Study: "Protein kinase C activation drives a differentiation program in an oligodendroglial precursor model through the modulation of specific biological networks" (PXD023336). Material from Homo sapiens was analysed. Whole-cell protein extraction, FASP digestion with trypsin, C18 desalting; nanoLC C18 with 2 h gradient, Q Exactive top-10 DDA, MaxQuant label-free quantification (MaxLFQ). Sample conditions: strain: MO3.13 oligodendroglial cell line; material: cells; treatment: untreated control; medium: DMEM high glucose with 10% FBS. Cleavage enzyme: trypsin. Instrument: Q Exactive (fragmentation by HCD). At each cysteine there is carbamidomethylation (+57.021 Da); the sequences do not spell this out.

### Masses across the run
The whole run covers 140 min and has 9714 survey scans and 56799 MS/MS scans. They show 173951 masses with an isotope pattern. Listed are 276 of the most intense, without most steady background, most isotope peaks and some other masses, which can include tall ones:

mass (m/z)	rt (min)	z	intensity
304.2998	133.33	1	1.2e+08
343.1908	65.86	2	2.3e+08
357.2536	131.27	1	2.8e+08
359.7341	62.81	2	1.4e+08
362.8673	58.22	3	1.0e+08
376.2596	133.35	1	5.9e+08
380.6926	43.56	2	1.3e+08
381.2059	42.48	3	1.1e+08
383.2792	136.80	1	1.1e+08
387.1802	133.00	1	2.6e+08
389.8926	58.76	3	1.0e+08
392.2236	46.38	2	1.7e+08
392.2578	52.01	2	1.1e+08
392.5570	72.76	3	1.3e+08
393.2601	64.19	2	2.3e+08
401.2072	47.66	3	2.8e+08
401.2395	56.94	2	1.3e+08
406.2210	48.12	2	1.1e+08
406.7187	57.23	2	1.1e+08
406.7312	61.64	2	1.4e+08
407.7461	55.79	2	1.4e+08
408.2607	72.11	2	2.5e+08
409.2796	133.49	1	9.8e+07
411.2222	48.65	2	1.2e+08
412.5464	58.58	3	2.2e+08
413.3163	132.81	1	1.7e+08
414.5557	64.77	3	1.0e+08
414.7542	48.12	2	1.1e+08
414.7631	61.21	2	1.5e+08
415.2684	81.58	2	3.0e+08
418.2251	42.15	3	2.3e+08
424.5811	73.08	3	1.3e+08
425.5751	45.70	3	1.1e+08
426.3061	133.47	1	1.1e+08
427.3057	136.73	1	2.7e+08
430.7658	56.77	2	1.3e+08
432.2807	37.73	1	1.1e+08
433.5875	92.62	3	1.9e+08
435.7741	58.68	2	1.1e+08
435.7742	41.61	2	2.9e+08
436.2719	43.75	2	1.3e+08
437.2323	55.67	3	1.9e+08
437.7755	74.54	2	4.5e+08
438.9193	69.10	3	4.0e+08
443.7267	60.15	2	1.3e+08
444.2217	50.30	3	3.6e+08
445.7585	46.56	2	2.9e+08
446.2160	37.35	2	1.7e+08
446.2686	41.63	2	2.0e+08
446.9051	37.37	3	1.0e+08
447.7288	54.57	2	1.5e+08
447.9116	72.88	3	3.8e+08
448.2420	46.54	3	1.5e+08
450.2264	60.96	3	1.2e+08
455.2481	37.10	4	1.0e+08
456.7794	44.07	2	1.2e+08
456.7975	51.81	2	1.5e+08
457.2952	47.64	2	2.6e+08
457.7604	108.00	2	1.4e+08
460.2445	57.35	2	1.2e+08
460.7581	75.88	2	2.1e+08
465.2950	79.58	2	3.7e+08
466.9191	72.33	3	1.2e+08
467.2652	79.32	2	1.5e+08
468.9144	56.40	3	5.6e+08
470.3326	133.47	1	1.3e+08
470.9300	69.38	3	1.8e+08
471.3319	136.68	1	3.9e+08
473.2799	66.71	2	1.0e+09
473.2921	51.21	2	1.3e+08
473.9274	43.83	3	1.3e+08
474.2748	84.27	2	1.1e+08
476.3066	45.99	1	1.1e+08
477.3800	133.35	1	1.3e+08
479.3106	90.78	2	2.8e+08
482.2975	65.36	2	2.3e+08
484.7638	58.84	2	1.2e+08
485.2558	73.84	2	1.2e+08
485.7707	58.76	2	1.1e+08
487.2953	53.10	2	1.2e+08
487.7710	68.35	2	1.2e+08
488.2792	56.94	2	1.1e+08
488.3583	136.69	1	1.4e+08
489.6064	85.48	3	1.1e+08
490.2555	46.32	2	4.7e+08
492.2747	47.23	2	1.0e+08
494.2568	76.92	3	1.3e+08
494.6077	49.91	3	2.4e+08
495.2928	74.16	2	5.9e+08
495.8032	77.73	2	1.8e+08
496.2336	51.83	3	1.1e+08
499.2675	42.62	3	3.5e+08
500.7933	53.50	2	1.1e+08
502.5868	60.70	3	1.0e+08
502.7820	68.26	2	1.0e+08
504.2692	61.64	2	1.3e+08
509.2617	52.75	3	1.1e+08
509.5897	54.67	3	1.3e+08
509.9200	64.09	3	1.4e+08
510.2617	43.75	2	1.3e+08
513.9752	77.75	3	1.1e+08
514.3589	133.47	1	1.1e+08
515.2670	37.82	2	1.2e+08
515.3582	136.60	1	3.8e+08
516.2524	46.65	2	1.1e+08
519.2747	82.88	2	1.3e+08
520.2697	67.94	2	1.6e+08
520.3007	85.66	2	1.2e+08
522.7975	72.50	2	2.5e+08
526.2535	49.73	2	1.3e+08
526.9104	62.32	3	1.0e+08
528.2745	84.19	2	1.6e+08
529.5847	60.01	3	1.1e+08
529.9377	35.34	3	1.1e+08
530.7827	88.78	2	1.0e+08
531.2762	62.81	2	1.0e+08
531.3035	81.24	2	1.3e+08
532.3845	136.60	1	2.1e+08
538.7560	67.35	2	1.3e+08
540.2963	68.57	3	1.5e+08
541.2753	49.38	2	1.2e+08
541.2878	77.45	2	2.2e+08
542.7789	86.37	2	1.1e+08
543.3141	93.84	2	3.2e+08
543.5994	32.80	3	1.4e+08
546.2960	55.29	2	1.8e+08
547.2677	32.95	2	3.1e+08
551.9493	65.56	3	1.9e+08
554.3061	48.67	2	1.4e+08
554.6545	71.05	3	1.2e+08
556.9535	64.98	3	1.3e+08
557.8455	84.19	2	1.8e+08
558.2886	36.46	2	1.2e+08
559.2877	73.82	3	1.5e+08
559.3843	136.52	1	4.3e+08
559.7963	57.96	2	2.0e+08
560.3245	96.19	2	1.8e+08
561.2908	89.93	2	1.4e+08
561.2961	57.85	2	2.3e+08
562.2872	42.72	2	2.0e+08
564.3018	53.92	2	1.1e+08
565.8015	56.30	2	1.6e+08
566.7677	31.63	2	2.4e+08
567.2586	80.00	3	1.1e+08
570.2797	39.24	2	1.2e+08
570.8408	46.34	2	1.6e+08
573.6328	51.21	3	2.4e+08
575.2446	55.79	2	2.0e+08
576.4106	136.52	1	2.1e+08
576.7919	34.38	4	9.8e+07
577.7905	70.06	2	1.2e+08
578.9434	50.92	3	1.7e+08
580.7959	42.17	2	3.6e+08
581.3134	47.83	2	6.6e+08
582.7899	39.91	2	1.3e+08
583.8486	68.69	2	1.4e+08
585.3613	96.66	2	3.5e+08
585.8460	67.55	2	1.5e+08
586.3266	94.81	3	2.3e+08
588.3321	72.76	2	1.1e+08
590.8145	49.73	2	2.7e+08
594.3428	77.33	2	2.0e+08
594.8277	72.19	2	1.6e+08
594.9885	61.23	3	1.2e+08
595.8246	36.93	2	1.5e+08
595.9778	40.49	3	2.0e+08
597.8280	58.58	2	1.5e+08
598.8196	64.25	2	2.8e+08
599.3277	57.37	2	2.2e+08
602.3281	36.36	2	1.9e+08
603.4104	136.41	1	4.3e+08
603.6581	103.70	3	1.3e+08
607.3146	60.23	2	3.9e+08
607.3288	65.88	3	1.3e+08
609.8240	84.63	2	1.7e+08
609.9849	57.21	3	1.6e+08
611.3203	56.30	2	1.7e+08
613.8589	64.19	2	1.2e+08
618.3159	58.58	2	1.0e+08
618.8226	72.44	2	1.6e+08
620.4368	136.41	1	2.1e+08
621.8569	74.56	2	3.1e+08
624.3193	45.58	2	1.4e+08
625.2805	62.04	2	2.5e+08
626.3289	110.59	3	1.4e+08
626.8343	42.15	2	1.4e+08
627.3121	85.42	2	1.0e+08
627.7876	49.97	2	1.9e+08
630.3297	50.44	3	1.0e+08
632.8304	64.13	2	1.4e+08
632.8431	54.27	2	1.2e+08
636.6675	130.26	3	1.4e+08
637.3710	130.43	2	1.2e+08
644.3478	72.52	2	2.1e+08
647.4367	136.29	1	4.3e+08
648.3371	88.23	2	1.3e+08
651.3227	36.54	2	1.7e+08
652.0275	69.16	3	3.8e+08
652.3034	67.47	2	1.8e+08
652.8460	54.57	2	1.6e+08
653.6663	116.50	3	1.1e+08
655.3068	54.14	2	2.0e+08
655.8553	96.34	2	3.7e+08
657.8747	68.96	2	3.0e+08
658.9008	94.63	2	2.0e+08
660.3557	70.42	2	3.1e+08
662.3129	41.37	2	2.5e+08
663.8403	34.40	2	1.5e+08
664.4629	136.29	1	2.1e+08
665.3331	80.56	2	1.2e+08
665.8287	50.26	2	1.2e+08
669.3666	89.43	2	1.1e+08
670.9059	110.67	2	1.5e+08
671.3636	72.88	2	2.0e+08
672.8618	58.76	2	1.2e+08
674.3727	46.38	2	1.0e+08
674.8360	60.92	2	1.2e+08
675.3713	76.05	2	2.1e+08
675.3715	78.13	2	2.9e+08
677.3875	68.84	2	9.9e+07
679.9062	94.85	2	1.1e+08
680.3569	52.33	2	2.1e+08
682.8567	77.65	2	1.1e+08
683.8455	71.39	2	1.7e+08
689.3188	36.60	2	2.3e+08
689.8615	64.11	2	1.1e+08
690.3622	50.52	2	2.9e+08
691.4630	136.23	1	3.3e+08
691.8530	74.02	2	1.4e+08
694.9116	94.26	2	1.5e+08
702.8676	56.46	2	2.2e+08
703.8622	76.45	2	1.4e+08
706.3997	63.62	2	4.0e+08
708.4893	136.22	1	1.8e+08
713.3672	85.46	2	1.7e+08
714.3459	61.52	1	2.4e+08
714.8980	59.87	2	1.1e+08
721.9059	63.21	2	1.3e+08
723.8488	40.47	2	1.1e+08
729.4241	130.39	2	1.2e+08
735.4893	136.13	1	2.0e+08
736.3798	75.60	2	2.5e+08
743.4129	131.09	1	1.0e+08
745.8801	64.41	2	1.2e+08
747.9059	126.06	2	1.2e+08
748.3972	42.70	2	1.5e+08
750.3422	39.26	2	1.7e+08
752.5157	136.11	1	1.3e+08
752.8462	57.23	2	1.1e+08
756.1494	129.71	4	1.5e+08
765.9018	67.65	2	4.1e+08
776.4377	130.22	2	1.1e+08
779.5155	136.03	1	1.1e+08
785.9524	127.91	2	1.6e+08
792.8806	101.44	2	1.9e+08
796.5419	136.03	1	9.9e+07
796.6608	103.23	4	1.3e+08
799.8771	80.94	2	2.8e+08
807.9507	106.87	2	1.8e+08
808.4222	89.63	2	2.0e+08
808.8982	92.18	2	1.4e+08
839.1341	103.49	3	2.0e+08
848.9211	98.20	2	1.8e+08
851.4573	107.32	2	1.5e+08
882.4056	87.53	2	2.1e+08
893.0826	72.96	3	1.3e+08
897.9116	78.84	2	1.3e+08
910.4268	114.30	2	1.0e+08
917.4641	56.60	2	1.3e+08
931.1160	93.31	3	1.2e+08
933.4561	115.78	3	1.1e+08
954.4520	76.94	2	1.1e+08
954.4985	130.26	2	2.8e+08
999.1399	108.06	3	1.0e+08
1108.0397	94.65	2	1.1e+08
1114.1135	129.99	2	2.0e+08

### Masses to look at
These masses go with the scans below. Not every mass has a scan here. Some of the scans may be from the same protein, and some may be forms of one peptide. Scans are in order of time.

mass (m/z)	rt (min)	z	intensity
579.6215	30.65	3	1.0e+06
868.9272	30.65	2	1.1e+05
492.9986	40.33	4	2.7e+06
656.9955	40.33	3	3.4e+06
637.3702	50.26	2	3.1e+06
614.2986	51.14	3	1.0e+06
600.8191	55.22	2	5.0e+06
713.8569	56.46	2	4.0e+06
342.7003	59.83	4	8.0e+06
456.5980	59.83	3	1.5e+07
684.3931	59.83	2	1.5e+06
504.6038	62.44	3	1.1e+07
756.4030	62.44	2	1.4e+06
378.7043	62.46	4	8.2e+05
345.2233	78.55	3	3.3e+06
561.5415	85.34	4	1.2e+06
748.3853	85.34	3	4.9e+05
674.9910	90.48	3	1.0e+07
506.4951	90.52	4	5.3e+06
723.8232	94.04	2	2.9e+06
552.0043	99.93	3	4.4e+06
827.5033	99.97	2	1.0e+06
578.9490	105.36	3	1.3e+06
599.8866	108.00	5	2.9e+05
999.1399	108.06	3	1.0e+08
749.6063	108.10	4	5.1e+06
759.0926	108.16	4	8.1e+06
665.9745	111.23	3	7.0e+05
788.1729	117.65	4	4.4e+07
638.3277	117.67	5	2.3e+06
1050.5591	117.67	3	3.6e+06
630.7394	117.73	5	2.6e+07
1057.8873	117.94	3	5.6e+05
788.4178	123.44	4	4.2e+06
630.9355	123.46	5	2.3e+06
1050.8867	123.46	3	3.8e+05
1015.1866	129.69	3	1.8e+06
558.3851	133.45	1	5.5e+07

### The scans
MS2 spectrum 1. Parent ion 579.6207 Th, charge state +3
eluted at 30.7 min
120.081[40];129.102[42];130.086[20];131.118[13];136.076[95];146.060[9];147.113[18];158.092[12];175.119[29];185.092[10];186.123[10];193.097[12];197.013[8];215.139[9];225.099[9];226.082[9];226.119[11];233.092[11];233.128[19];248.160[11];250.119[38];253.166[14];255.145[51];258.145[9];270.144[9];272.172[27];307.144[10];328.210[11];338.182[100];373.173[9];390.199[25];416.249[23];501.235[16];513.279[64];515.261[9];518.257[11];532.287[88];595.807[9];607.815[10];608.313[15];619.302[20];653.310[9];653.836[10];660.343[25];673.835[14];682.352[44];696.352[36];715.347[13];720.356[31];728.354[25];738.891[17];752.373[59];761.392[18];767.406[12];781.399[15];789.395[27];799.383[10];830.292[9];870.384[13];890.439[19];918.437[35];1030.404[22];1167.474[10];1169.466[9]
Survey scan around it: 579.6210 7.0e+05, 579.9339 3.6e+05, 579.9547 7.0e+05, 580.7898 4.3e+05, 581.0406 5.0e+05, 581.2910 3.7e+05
Matches: {"LRQDFEEVTTQNEK": 0.99}
Marked peaks: 147.113 [y1], 390.199 [y3], 518.257 [y4], 619.302 [y5], 720.356 [y6], 513.279 [b4], 660.343 [b5], 789.395 [b6], 918.437 [b7], 129.102 [y1-H2O], 130.086 [y1-NH3], 258.145 [y2-H2O], 373.173 [y3-NH3], 501.235 [y4-NH3], 253.166 [b2-NH3], 761.392 [a6], 890.439 [a7], 120.081 [Imm-F]

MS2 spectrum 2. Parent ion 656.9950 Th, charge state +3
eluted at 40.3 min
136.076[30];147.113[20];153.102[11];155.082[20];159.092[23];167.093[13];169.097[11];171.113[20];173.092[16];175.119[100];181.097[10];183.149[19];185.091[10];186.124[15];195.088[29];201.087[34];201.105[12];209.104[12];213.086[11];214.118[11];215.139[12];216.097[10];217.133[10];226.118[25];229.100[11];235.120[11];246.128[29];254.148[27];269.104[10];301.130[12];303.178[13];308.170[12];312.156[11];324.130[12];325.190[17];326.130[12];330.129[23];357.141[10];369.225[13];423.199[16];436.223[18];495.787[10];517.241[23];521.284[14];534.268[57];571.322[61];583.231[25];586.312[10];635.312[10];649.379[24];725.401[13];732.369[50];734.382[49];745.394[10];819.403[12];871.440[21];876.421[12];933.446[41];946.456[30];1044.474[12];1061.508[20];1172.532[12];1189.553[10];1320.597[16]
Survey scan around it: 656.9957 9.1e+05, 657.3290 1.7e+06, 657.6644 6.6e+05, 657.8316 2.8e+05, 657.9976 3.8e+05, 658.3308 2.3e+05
Matches: {"KNVLGHMQQGGSPTPFDR": 0.99}
Marked peaks: 175.119 [y1], 534.268 [y4], 635.312 [y5], 732.369 [y6], 819.403 [y7], 876.421 [y8], 933.446 [y9], 1061.508 [y10], 1189.553 [y11], 1320.597 [y12], 649.379 [b6], 325.190 [b6++], 517.241 [y4-NH3], 1044.474 [y10-NH3], 1172.532 [y11-NH3], 226.118 [b2-NH3], 308.170 [internal LGH], 326.130 [internal GHM]

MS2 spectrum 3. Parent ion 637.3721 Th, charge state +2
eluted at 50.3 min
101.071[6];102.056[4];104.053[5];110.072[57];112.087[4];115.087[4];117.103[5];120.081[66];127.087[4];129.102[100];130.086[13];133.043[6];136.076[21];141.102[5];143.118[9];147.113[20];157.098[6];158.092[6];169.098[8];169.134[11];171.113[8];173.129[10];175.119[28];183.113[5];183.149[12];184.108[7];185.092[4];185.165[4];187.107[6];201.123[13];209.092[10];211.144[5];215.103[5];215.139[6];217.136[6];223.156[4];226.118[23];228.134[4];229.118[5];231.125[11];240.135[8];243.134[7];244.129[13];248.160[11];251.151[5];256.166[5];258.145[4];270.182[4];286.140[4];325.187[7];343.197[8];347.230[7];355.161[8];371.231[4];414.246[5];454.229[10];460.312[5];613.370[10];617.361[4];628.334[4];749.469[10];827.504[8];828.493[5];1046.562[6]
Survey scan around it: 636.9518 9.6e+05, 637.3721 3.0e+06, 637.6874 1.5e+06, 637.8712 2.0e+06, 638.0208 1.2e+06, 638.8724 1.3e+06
Matches: {"DKVDVASVIVTK": 0.99}
Marked peaks: 147.113 [y1], 248.160 [y2], 347.230 [y3], 460.312 [y4], 244.129 [b2], 343.197 [b3], 628.334 [b6], 129.102 [y1-H2O], 130.086 [y1-NH3], 226.118 [b2-H2O], 325.187 [b3-H2O]

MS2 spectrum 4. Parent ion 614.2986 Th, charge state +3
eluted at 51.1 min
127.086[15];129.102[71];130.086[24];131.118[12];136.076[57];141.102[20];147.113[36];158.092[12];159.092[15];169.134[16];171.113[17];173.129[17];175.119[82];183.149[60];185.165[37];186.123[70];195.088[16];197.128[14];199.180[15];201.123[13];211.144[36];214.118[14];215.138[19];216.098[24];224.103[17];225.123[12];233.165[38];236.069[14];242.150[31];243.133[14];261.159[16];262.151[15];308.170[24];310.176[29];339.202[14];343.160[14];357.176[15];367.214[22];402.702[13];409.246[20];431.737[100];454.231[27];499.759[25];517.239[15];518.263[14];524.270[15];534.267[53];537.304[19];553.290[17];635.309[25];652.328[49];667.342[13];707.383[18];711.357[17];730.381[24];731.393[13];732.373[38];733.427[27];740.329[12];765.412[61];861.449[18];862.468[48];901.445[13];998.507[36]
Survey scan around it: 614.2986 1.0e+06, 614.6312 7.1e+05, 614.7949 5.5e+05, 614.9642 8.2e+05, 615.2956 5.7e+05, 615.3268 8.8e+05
Compared with scan 2, the neutral mass is about 128.09 Da lighter. Shared peaks include scan 2's y1, y4, y5 and y6.
Matches: {"NVLGHMQQGGSPTPFDR": 0.90}
Marked peaks: 175.119 [y1], 534.267 [y4], 635.309 [y5], 732.373 [y6], 214.118 [b2], 652.328 [b6], 158.092 [y1-NH3], 517.239 [y4-NH3], 310.176 [b3-NH3], 186.123 [a2], 308.170 [internal LGH], 343.160 [internal GSPT]

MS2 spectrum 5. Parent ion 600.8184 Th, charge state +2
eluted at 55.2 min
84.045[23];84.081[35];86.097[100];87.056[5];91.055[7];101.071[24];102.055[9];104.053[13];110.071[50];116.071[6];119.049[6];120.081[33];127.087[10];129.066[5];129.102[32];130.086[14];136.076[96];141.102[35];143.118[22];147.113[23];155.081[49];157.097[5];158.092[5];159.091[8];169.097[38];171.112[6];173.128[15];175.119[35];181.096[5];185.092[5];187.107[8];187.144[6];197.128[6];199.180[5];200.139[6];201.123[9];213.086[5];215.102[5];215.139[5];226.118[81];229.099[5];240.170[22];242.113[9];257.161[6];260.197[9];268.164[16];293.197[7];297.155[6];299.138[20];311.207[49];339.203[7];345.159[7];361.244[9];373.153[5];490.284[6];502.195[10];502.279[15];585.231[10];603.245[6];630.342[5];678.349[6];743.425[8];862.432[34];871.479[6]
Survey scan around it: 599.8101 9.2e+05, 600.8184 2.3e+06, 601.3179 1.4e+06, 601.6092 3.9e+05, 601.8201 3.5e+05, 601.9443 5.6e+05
Matches: {"APGIPSGMETLK": 0.99}
Marked peaks: 147.113 [y1], 260.197 [y2], 361.244 [y3], 490.284 [y4], 678.349 [y6], 862.432 [y8], 169.097 [b2], 226.118 [b3], 339.203 [b4], 129.102 [y1-H2O], 130.086 [y1-NH3], 141.102 [a2], 311.207 [a4], 242.113 [internal PSG], 268.164 [internal PGI], 373.153 [internal PSGM], 502.195 [internal PSGME], 603.245 [internal PSGMET], 84.045 [Imm-E-H2O], 84.081 [Imm-K-NH3], 86.097 [Imm-L/I], 102.055 [Imm-E], 104.053 [Imm-M]

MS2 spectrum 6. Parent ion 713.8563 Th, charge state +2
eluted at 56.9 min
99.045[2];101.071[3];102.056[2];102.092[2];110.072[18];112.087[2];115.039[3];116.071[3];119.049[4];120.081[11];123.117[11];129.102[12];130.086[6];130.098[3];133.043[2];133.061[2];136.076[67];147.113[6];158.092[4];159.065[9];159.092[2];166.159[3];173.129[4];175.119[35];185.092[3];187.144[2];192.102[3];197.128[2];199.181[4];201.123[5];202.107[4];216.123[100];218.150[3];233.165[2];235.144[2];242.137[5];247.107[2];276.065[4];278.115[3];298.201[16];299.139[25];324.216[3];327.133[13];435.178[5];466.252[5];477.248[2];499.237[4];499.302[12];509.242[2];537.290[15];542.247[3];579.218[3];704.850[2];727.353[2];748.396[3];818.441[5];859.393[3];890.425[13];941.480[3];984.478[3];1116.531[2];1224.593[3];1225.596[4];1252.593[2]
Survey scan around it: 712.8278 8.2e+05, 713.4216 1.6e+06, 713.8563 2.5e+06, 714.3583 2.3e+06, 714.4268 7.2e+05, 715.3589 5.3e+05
Matches: no reliable match

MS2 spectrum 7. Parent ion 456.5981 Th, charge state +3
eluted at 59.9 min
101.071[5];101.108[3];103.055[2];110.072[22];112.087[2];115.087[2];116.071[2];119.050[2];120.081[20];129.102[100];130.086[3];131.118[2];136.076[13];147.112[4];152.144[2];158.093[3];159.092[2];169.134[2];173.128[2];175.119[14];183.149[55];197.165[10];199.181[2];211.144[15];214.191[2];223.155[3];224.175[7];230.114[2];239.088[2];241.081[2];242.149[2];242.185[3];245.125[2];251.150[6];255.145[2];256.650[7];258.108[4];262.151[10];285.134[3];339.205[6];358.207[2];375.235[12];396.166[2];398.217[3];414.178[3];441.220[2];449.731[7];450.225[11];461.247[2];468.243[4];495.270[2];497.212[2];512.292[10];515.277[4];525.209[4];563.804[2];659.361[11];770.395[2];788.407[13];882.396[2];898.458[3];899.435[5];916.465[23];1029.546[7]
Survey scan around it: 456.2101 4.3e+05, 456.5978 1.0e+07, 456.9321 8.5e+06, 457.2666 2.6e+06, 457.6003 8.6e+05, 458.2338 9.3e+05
Matches: {"KLPIQEFHLSR": 0.99}
Marked peaks: 175.119 [y1], 262.151 [y2], 375.235 [y3], 512.292 [y4], 256.650 [y4++], 659.361 [y5], 788.407 [y6], 916.465 [y7], 1029.546 [y8], 515.277 [y8++], 563.804 [y9++], 242.185 [b2], 158.093 [y1-NH3], 245.125 [y2-NH3], 358.207 [y3-NH3], 495.270 [y4-NH3], 770.395 [y6-H2O], 898.458 [y7-H2O], 899.435 [y7-NH3], 449.731 [y7-H2O++], 450.225 [y7-NH3++], 224.175 [b2-H2O], 101.108 [a1], 214.191 [a2], 183.149 [internal LP-CO], 211.144 [internal LP], 223.155 [internal HL-CO], 230.114 [internal QE-CO], 242.149 [internal IQ], 251.150 [internal HL], 258.108 [internal QE], 285.134 [internal FH], 339.205 [internal PIQ], 396.166 [internal EFH-H2O], 398.217 [internal FHL], 414.178 [internal EFH], 468.243 [internal PIQE], 101.071 [Imm-Q], 110.072 [Imm-H], 112.087 [Imm-R-NH3], 120.081 [Imm-F]

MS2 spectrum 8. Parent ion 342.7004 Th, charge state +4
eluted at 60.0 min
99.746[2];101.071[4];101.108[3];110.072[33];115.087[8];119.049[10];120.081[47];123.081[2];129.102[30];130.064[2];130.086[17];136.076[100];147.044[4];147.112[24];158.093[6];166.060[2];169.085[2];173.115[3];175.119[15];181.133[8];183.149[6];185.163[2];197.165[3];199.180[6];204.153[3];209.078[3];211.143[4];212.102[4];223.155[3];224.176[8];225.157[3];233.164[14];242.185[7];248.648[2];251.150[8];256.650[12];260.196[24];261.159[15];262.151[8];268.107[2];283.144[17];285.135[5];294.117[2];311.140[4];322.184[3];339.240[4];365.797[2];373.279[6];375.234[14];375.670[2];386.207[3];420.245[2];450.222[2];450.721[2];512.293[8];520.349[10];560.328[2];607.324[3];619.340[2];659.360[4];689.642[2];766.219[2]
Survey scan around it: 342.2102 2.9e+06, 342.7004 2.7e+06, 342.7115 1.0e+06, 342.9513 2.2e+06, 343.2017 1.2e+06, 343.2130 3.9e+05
The same neutral mass as scan 7, in a different charge state and at about the same time. Recurring here: scan 7's b2, y1, y2, y3, y4, y4++ and y5.
Matches: {"KLPIQEFHLSR": 0.99}
Marked peaks: 175.119 [y1], 262.151 [y2], 375.234 [y3], 512.293 [y4], 256.650 [y4++], 659.360 [y5], 242.185 [b2], 339.240 [b3], 158.093 [y1-NH3], 450.222 [y7-NH3++], 224.176 [b2-H2O], 225.157 [b2-NH3], 101.108 [a1], 101.071 [Imm-Q], 110.072 [Imm-H], 120.081 [Imm-F]

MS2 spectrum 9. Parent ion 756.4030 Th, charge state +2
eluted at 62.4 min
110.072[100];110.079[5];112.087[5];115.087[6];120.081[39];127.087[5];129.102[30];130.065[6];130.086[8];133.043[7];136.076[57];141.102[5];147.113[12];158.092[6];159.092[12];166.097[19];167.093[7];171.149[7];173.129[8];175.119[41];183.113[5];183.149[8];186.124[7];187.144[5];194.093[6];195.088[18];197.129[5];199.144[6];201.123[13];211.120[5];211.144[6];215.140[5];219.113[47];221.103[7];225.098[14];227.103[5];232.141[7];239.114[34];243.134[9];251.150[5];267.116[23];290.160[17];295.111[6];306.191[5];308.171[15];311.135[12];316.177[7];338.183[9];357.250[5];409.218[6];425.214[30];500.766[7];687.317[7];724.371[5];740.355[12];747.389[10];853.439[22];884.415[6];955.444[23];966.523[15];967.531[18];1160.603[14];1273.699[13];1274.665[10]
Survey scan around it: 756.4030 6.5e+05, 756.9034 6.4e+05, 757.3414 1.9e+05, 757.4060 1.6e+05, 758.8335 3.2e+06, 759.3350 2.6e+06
Matches: {"HTLGHLLSLDSYR": 0.99}
Marked peaks: 175.119 [y1], 338.183 [y2], 425.214 [y3], 740.355 [y6], 853.439 [y7], 966.523 [y8], 1160.603 [y10], 239.114 [b2], 409.218 [b4], 158.092 [y1-NH3], 221.103 [b2-H2O], 211.120 [a2], 747.389 [prec-H2O++], 167.093 [internal GH-CO], 173.129 [internal LS-CO], 183.113 [internal LS-H2O], 187.144 [internal TL-CO], 195.088 [internal GH], 197.129 [internal TL-H2O], 201.123 [internal LS], 215.140 [internal TL], 251.150 [internal HL], 308.171 [internal LGH], 110.072 [Imm-H], 112.087 [Imm-R-NH3], 136.076 [Imm-Y], 967.531 [y8 M+1]

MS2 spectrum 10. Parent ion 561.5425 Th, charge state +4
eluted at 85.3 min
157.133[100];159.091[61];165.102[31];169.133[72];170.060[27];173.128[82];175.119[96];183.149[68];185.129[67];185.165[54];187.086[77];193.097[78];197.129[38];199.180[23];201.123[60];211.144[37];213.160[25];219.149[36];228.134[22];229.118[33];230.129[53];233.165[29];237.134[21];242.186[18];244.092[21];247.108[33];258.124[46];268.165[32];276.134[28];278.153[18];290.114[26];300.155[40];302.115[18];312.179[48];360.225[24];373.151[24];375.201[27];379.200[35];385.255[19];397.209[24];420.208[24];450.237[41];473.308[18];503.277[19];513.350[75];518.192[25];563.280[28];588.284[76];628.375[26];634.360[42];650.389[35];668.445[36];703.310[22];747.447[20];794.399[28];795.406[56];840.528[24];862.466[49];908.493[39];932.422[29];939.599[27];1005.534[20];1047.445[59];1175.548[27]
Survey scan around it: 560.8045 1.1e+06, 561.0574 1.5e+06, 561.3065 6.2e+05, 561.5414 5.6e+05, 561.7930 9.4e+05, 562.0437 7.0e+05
Matches: {"ALVFQPVAELKDQTDFEHR": 0.99}
Marked peaks: 175.119 [y1], 312.179 [y2], 588.284 [y4], 703.310 [y5], 932.422 [y7], 1047.445 [y8], 1175.548 [y9], 794.399 [y13++], 185.129 [b2], 157.133 [a2], 268.165 [internal PVA], 300.155 [internal VAE], 375.201 [internal VFQ], 397.209 [internal PVAE]
Likely interfering peptide: AWDIAIATMK (2+), giving 258.124 [b2], 278.153 [y2], 373.151 [b3], 379.200 [y3], 450.237 [y4], 634.360 [y6], 747.447 [y7], 862.466 [y8]

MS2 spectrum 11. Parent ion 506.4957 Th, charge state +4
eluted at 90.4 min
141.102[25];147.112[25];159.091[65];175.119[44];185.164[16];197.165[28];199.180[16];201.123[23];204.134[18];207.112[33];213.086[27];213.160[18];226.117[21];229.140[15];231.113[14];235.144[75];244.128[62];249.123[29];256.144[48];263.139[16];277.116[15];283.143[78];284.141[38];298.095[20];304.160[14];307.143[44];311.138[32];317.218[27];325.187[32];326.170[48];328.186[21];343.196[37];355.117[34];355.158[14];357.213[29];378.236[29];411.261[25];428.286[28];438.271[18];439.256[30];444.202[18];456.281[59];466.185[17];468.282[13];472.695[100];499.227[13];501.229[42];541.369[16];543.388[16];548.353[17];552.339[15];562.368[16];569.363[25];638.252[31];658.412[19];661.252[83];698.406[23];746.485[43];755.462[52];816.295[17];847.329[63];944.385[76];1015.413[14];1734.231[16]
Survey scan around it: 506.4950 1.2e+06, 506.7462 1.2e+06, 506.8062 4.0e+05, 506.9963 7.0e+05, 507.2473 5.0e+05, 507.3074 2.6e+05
Matches: {"KDVLIEFYAPWCGHCK": 0.99}
Marked peaks: 147.112 [y1], 307.143 [y2], 444.202 [y3], 661.252 [y5], 847.329 [y6], 944.385 [y7], 472.695 [y7++], 1015.413 [y8], 244.128 [b2], 343.196 [b3], 456.281 [b4], 569.363 [b5], 698.406 [b6], 226.117 [b2-H2O], 325.187 [b3-H2O], 326.170 [b3-NH3], 438.271 [b4-H2O], 439.256 [b4-NH3], 552.339 [b5-NH3], 428.286 [a4], 541.369 [a5], 185.164 [internal VL-CO], 213.160 [internal VL], 249.123 [internal EF-CO], 256.144 [internal PW-CO], 277.116 [internal EF], 283.143 [internal FY-CO], 284.141 [internal PW], 298.095 [internal HC], 311.138 [internal FY], 328.186 [internal DVL], 355.117 [internal CGH], 638.252 [internal PWCGH], 159.091 [Imm-W]

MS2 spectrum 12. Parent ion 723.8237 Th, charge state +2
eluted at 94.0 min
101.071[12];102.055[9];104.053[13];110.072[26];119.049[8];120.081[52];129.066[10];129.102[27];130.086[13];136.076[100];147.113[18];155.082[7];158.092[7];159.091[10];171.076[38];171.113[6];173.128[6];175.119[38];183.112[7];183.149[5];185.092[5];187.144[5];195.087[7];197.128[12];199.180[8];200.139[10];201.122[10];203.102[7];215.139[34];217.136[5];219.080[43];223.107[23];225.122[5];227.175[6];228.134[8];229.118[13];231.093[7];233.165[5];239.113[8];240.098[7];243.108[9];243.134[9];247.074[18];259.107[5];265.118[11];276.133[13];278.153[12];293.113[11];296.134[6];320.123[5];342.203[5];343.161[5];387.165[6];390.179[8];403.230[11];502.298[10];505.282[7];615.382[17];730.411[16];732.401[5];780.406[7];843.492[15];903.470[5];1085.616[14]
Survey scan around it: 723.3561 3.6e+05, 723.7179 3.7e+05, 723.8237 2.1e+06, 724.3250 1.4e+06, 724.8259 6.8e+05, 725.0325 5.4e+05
Matches: {"DMYEQFQNIMK": 0.99}
Marked peaks: 147.113 [y1], 278.153 [y2], 505.282 [y4], 780.406 [y6], 247.074 [b2], 129.102 [y1-H2O], 130.086 [y1-NH3], 219.080 [a2], 390.179 [internal FQN], 101.071 [Imm-Q], 102.055 [Imm-E], 104.053 [Imm-M], 120.081 [Imm-F], 136.076 [Imm-Y]

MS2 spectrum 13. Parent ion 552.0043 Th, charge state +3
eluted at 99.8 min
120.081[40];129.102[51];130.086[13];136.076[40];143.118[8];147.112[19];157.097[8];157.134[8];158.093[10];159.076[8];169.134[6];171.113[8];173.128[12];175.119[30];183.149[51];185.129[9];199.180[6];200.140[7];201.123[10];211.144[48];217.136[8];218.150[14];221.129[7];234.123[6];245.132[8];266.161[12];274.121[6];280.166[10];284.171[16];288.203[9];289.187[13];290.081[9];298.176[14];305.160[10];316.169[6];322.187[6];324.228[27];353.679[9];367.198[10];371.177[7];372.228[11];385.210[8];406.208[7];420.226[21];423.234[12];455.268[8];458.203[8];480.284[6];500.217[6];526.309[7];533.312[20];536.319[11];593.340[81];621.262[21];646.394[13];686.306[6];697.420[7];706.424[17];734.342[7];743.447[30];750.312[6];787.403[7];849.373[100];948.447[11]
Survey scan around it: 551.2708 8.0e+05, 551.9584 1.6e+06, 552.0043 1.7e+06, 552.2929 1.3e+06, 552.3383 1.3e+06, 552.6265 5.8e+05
Matches: {"LAKPLSSLTPLIMAAK": 0.99}
Marked peaks: 147.112 [y1], 218.150 [y2], 289.187 [y3], 420.226 [y4], 533.312 [y5], 646.394 [y6], 743.447 [y7], 372.228 [y7++], 185.129 [b2], 697.420 [b7], 129.102 [y1-H2O], 130.086 [y1-NH3], 200.140 [y2-H2O], 201.123 [y2-NH3], 157.134 [a2]

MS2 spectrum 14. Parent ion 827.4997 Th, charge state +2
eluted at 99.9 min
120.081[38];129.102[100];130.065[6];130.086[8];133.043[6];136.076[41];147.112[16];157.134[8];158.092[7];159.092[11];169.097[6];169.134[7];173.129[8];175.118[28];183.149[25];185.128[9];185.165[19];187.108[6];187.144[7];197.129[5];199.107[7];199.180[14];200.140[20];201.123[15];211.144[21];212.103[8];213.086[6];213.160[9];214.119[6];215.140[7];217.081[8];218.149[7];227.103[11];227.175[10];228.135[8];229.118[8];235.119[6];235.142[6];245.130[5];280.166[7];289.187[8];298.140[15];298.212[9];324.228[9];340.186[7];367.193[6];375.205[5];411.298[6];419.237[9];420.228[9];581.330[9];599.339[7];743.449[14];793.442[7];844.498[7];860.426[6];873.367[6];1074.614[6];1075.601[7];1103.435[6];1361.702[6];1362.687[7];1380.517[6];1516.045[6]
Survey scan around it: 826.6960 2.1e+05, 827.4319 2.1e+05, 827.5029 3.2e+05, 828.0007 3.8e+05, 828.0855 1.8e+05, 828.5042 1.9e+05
Same neutral mass as scan 13, in a different charge state and at about the same time. The peaks in common include scan 13's b2, y1, y2, y3, y4 and y7.
Matches: {"LAKPLSSLTPLIMAAK": 0.90}
Marked peaks: 147.112 [y1], 218.149 [y2], 289.187 [y3], 420.228 [y4], 743.449 [y7], 844.498 [y8], 185.128 [b2], 129.102 [y1-H2O], 130.086 [y1-NH3], 200.140 [y2-H2O], 201.123 [y2-NH3], 157.134 [a2]

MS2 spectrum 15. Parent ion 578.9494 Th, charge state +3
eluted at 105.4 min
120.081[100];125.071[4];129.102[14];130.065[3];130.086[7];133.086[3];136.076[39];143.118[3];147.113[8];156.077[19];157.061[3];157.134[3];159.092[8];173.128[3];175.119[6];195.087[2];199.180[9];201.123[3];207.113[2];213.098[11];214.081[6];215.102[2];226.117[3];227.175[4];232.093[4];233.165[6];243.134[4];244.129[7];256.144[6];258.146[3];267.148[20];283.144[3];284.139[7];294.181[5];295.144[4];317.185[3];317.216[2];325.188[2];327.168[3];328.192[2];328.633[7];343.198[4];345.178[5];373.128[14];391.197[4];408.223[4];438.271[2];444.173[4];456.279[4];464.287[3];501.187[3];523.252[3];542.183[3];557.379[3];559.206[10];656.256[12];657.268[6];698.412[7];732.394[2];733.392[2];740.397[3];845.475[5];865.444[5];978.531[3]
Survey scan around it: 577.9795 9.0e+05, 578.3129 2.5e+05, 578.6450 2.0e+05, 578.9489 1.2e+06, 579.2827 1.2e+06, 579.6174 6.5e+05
Relative to scan 11, this peptide measures about 288.13 Da lighter. Shared peaks include scan 11's b2, b3, b4 and b6. Shifted by that mass, divided by the ion's charge: that scan's y3 to 156.077 (y1 here), y5 to 373.128 (y3 here), y6 to 559.206 (y4 here), y7 to 656.256 (y5 here), y7++ to 328.633 (y5++ here).
Matches: {"KDVLIEFYAPWCGH": 0.99}
Marked peaks: 156.077 [y1], 213.098 [y2], 373.128 [y3], 559.206 [y4], 656.256 [y5], 328.633 [y5++], 244.129 [b2], 343.198 [b3], 456.279 [b4], 698.412 [b6], 845.475 [b7], 195.087 [y2-H2O], 226.117 [b2-H2O], 325.188 [b3-H2O], 438.271 [b4-H2O], 199.180 [internal LI-CO], 215.102 [internal DV], 227.175 [internal LI], 243.134 [internal IE], 256.144 [internal PW-CO], 284.139 [internal PW], 444.173 [internal PWC], 501.187 [internal PWCG], 120.081 [Imm-F], 136.076 [Imm-Y], 159.092 [Imm-W]

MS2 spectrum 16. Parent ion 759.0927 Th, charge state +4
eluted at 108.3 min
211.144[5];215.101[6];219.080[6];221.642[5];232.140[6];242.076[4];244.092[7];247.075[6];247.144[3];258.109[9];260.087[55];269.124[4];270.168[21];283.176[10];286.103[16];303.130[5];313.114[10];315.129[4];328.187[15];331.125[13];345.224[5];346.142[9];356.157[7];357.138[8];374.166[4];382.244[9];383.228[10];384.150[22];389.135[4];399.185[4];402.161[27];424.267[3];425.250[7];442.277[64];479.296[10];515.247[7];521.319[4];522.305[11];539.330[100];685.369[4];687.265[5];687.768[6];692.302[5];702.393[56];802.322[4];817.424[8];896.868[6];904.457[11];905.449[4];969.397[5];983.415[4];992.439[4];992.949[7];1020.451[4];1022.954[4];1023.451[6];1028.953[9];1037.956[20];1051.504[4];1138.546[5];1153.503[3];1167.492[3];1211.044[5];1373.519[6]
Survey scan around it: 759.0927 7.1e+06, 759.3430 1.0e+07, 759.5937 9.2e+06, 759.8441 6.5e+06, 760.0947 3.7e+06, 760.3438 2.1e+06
Matches: unknown

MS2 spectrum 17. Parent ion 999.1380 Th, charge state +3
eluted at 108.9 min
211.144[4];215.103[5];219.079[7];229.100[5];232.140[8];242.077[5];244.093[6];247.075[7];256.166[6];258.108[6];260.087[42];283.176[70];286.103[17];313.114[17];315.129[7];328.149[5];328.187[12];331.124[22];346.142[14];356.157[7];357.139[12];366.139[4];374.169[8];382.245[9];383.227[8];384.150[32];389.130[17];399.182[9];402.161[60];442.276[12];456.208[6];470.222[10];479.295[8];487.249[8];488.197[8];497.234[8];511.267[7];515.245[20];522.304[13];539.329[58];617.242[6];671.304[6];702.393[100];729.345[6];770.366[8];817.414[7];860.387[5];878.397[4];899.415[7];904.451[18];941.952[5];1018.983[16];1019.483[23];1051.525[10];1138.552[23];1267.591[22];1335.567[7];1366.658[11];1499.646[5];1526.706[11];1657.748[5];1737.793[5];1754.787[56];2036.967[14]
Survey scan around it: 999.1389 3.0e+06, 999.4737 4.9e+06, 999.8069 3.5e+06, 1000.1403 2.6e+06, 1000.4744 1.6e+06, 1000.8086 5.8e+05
Matches: {"SGDAAIVDMVPGKPMCVESFSDYPPLGR": 0.99}
Marked peaks: 232.140 [y2], 442.276 [y4], 539.329 [y5], 702.393 [y6], 817.414 [y7], 904.451 [y8], 1051.525 [y9], 1138.552 [y10], 1267.591 [y11], 1366.658 [y12], 1526.706 [y13], 1657.748 [y14], 1754.787 [y15], 941.952 [y16++], 2036.967 [y18], 1018.983 [y18++], 260.087 [b3], 331.124 [b4], 402.161 [b5], 515.245 [b6], 729.345 [b8], 860.387 [b9], 522.304 [y5-NH3], 242.077 [b3-H2O], 313.114 [b4-H2O], 384.150 [b5-H2O], 497.234 [b6-H2O], 374.169 [a5], 487.249 [a6], 211.144 [internal PL], 215.103 [internal VD], 219.079 [internal DM-CO], 229.100 [internal PM], 244.093 [internal GDA], 247.075 [internal DM], 256.166 [internal AAI], 258.108 [internal DAA], 283.176 [internal PGK], 315.129 [internal GDAA], 328.187 [internal IVD], 346.142 [internal VDM], 382.245 [internal VPGK], 389.130 [internal PMC], 488.197 [internal PMCV], 511.267 [internal PGKPM], 617.242 [internal PMCVE], 671.304 [internal PGKPMC], 1019.483 [y18++ M+1]

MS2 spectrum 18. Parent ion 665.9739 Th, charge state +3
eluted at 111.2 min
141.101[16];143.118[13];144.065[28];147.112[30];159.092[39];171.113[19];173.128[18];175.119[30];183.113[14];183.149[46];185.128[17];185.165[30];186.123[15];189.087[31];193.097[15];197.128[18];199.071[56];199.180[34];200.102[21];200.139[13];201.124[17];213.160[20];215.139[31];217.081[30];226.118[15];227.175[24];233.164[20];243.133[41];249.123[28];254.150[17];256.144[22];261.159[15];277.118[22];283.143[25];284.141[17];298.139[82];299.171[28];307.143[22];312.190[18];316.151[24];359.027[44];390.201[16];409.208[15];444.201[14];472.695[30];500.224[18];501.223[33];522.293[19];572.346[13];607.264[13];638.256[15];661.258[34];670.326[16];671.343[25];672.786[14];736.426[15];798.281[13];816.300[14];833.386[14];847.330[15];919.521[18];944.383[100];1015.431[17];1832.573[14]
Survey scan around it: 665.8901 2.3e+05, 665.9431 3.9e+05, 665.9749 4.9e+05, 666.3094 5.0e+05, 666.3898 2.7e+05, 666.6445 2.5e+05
Matches: {"DTVLLEFYAPWCGHCK": 0.99}
Marked peaks: 147.112 [y1], 307.143 [y2], 444.201 [y3], 501.223 [y4], 661.258 [y5], 847.330 [y6], 944.383 [y7], 472.695 [y7++], 217.081 [b2], 316.151 [b3], 199.071 [b2-H2O], 298.139 [b3-H2O], 189.087 [a2], 390.201 [internal LEF], 798.281 [internal PWCGHC], 159.092 [Imm-W]

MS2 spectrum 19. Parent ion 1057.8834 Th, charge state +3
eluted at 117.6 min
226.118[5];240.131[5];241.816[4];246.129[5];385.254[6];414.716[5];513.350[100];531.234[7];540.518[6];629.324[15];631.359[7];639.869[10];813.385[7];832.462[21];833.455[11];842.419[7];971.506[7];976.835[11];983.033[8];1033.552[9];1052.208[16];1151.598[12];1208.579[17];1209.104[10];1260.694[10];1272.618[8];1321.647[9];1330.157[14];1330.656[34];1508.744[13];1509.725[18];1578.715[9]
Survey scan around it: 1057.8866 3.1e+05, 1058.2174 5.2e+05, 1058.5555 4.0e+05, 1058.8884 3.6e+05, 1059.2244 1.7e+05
Matches: {"KDGNASGTTLLEALDCILPPTRPTDKPLR and a sodium ion in place of a proton (+21.982 Da), position not fixed by the fragments": 0.40, "none of these": 0.60}
Marked peaks: 385.254 [y3], 513.350 [y4], 832.462 [y14++], 1260.694 [y22++], 1508.744 [b15], 1272.618 [b24++], 1330.157 [b25++], 1321.647 [b25-NH3++], 1052.208 [prec-NH3+++], 1330.656 [b25++ M+1]

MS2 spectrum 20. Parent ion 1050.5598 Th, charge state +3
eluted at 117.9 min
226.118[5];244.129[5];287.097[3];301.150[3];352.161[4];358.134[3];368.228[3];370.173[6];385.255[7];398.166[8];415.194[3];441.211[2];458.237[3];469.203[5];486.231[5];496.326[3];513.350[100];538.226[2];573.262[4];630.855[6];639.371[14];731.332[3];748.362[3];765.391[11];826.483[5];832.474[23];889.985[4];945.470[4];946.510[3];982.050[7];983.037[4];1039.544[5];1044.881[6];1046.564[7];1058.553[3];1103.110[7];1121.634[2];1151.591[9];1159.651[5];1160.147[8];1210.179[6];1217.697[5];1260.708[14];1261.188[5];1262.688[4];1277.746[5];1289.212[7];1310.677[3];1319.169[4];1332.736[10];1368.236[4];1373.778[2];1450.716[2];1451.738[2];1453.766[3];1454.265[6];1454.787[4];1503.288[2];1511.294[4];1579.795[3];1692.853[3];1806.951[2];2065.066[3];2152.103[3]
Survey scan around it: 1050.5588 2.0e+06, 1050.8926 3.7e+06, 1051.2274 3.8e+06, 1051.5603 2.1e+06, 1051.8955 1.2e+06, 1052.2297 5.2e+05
Matches: {"KDGNASGTTLLEALDCILPPTRPTDKPLR": 0.99}
Marked peaks: 385.255 [y3], 513.350 [y4], 826.483 [y7], 1277.746 [y11], 639.371 [y11++], 832.474 [y14++], 889.985 [y15++], 946.510 [y16++], 982.050 [y17++], 1046.564 [y18++], 1103.110 [y19++], 1159.651 [y20++], 1210.179 [y21++], 1260.708 [y22++], 1289.212 [y23++], 1332.736 [y24++], 1368.236 [y25++], 1453.766 [y27++], 1511.294 [y28++], 244.129 [b2], 301.150 [b3], 415.194 [b4], 486.231 [b5], 573.262 [b6], 731.332 [b8], 945.470 [b10], 1058.553 [b11], 1319.169 [b25++], 368.228 [y3-NH3], 496.326 [y4-NH3], 630.855 [y11-NH3++], 1373.778 [y12-NH3], 226.118 [b2-H2O], 398.166 [b4-NH3], 469.203 [b5-NH3], 458.237 [a5], 1044.881 [prec-NH3+++], 287.097 [internal DGN], 358.134 [internal DGNA], 1160.147 [y20++ M+1], 1454.265 [y27++ M+1]

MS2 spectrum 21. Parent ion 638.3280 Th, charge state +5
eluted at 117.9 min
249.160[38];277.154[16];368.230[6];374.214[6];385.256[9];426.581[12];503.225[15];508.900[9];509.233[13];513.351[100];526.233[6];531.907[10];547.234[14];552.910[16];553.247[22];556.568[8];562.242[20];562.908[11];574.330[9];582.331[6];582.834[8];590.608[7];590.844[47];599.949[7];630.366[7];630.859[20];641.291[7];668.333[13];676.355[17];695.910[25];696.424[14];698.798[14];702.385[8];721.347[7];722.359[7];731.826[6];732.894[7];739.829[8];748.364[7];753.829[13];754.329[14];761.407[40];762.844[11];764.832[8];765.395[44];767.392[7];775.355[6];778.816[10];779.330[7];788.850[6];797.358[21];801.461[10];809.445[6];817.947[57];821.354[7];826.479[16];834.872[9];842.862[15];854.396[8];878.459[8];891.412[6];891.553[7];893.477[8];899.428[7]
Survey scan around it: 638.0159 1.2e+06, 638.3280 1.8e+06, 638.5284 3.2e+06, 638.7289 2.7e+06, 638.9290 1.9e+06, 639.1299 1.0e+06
Matches: {"KDGNASGTTLLEALDCILPPTRPTDKPLR with a calcium ion in place of two protons (+37.947 Da) (unlocalised)": 0.40, "none of these": 0.60}
Marked peaks: 385.256 [y3], 513.351 [y4], 826.479 [y7], 590.844 [y10++], 426.581 [y11+++], 695.910 [y12++], 762.844 [b15++], 842.862 [b16++], 368.230 [y3-NH3], 809.445 [y7-NH3], 582.331 [y10-NH3++], 630.366 [y11-H2O++], 630.859 [y11-NH3++], 754.329 [b15-NH3++], 668.333 [internal PTRPTD], 582.834 [y10-NH3++ M+1]

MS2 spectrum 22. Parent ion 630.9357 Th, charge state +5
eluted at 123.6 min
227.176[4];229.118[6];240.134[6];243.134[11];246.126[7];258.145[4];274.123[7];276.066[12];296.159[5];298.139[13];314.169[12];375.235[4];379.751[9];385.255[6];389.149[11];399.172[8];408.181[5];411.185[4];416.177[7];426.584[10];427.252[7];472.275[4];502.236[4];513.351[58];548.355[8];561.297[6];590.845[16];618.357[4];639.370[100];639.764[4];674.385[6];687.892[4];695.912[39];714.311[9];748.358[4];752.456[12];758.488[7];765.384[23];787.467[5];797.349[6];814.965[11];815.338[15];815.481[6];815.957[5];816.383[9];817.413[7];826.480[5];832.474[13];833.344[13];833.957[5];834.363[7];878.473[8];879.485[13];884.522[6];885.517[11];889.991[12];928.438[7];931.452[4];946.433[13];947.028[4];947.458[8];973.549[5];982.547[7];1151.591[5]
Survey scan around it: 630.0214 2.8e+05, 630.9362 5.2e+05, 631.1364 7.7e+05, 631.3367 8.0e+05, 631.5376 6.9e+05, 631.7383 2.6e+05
Compared with scan 20, the neutral mass is about 0.98 Da heavier. Shared peaks include that scan's y3, y4, y7, y11++, y14++ and y15++. Shifted by that mass: that scan's b4 to 416.177.
Matches: {"KDGN(deam)ASGTTLLEALDCILPPTRPTDKPLR": 0.85, "none of these": 0.15}
Marked peaks: 385.255 [y3], 513.351 [y4], 826.480 [y7], 590.845 [y10++], 639.370 [y11++], 426.584 [y11+++], 695.912 [y12++], 752.456 [y13++], 832.474 [y14++], 889.991 [y15++], 416.177 [b4], 714.311 [b8-H2O], 408.181 [b9-H2O++], 928.438 [b10-H2O], 227.176 [internal LL], 229.118 [internal LD], 243.134 [internal LE], 246.126 [internal CI-CO], 274.123 [internal CI], 276.066 [internal DC], 296.159 [internal PPT], 314.169 [internal LEA], 389.149 [internal LDC], 427.252 [internal LLEA], 502.236 [internal LDCI]

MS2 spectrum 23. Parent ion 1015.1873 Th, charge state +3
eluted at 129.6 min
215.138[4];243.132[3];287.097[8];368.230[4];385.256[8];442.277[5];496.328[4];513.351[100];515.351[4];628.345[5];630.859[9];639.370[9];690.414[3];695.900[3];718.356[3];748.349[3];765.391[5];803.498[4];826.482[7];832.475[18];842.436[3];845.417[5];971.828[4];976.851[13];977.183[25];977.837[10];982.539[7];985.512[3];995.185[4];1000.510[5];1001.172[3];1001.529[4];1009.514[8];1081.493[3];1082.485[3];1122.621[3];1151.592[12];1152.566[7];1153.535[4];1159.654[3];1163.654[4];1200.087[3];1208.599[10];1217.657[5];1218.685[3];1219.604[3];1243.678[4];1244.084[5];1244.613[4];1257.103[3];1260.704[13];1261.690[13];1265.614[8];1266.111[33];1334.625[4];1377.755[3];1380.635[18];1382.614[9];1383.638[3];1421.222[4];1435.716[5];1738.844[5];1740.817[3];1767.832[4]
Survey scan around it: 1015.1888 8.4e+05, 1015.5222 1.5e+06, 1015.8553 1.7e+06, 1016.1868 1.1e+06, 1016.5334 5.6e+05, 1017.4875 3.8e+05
Matches: {"DGNASGTTLLEALDCILPPTRPTDKPLR and a sodium ion in place of a proton (+21.982 Da), position not fixed by the fragments": 0.40, "none of these": 0.60}
Marked peaks: 385.256 [y3], 513.351 [y4], 826.482 [y7], 639.370 [y11++], 832.475 [y14++], 1159.654 [y20++], 1260.704 [y22++], 1081.493 [b11], 1265.614 [b13], 1380.635 [b14], 1208.599 [b23++], 1266.111 [b24++], 368.230 [y3-NH3], 496.328 [y4-NH3], 1163.654 [y10-NH3], 630.859 [y11-NH3++], 1200.087 [b23-NH3++], 1257.103 [b24-H2O++], 1009.514 [prec-NH3+++], 215.138 [internal TL]

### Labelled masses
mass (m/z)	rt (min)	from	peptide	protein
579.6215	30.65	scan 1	LRQDFEEVTTQNEK	RNF20
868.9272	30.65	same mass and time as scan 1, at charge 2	LRQDFEEVTTQNEK	RNF20
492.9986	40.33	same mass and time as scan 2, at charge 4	KNVLGHMQQGGSPTPFDR	PFKM
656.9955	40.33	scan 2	KNVLGHMQQGGSPTPFDR	PFKM
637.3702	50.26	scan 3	DKVDVASVIVTK	SRP54
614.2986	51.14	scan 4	NVLGHMQQGGSPTPFDR	PFKM
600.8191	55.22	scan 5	APGIPSGMETLK	SULT1A1
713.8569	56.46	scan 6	no label	-
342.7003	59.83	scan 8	KLPIQEFHLSR	FEN1
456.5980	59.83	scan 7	KLPIQEFHLSR	FEN1
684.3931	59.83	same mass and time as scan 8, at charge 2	KLPIQEFHLSR	FEN1
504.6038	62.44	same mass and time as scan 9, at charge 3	HTLGHLLSLDSYR	PLOD1
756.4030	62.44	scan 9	HTLGHLLSLDSYR	PLOD1
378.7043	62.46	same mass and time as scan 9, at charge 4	HTLGHLLSLDSYR	PLOD1
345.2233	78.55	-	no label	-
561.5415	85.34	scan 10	ALVFQPVAELKDQTDFEHR	PFKM
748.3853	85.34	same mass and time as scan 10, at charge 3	ALVFQPVAELKDQTDFEHR	PFKM
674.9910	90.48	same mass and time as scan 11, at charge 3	KDVLIEFYAPWCGHCK	PDIA4 (or a close relative)
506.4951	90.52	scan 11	KDVLIEFYAPWCGHCK	PDIA4 (or a close relative)
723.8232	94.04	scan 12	DMYEQFQNIMK	SRP54
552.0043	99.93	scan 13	LAKPLSSLTPLIMAAK	PAK2
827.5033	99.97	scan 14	LAKPLSSLTPLIMAAK	PAK2
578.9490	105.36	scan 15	KDVLIEFYAPWCGH	PDIA4 (or a close relative)
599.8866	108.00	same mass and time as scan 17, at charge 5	SGDAAIVDMVPGKPMCVESFSDYPPLGR	EEF1A1 (or a close relative)
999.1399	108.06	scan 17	SGDAAIVDMVPGKPMCVESFSDYPPLGR	EEF1A1 (or a close relative)
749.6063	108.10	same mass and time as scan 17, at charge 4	SGDAAIVDMVPGKPMCVESFSDYPPLGR	EEF1A1 (or a close relative)
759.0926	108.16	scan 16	no label	-
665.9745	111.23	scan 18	DTVLLEFYAPWCGHCK	PDIA4
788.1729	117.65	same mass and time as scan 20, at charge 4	KDGNASGTTLLEALDCILPPTRPTDKPLR	EEF1A1 (or a close relative)
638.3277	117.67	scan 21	KDGNASGTTLLEALDCILPPTRPTDKPLR with a calcium ion in place of two protons (+37.947 Da) (unlocalised) (only a guess)	EEF1A1 (or a close relative), if the peptide is right
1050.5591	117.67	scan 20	KDGNASGTTLLEALDCILPPTRPTDKPLR	EEF1A1 (or a close relative)
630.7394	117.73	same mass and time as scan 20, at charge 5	KDGNASGTTLLEALDCILPPTRPTDKPLR	EEF1A1 (or a close relative)
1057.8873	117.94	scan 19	KDGNASGTTLLEALDCILPPTRPTDKPLR + a sodium ion in place of a proton (+21.982 Da) (site open) (only a guess)	EEF1A1 (or a close relative), if the peptide is right
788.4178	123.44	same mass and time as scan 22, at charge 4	KDGN(deam)ASGTTLLEALDCILPPTRPTDKPLR	EEF1A1 (or a close relative)
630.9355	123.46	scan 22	KDGN(deam)ASGTTLLEALDCILPPTRPTDKPLR	EEF1A1 (or a close relative)
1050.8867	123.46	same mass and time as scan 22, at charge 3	KDGN(deam)ASGTTLLEALDCILPPTRPTDKPLR	EEF1A1 (or a close relative)
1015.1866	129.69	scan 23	DGNASGTTLLEALDCILPPTRPTDKPLR plus a sodium ion in place of a proton (+21.982 Da), site not determined (only a guess)	EEF1A1 (or a close relative), if the peptide is right
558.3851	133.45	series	likely an ethoxylated polymer, one of a series 44.026 Da apart in neutral mass	-

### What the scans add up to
- Scans 2, 4 and 10: 3 peptides of ATP-dependent 6-phosphofructokinase, muscle type (PFKM, P08237). These scans cover residues 656-673 and 717-735 of its 780 residues.
- Scans 3 and 12: 2 peptides of Signal recognition particle subunit SRP54 (SRP54, P61011). These scans cover residues 238-249 and 331-341 of its 504 residues.
- Scans 11, 15 and 18: 3 peptides of Protein disulfide-isomerase A4 (PDIA4, P13667). These scans cover residues 80-95 and 544-559 of its 645 residues. 2 of the peptides could also come from a close relative.
- Scans 17, 20 and 22: 2 peptides of Elongation factor 1-alpha 1 (EEF1A1, P68104). These scans cover residues 219-247 and 396-423 of its 462 residues. Each could also come from a close relative. Scans 19, 21 and 23 may belong here too.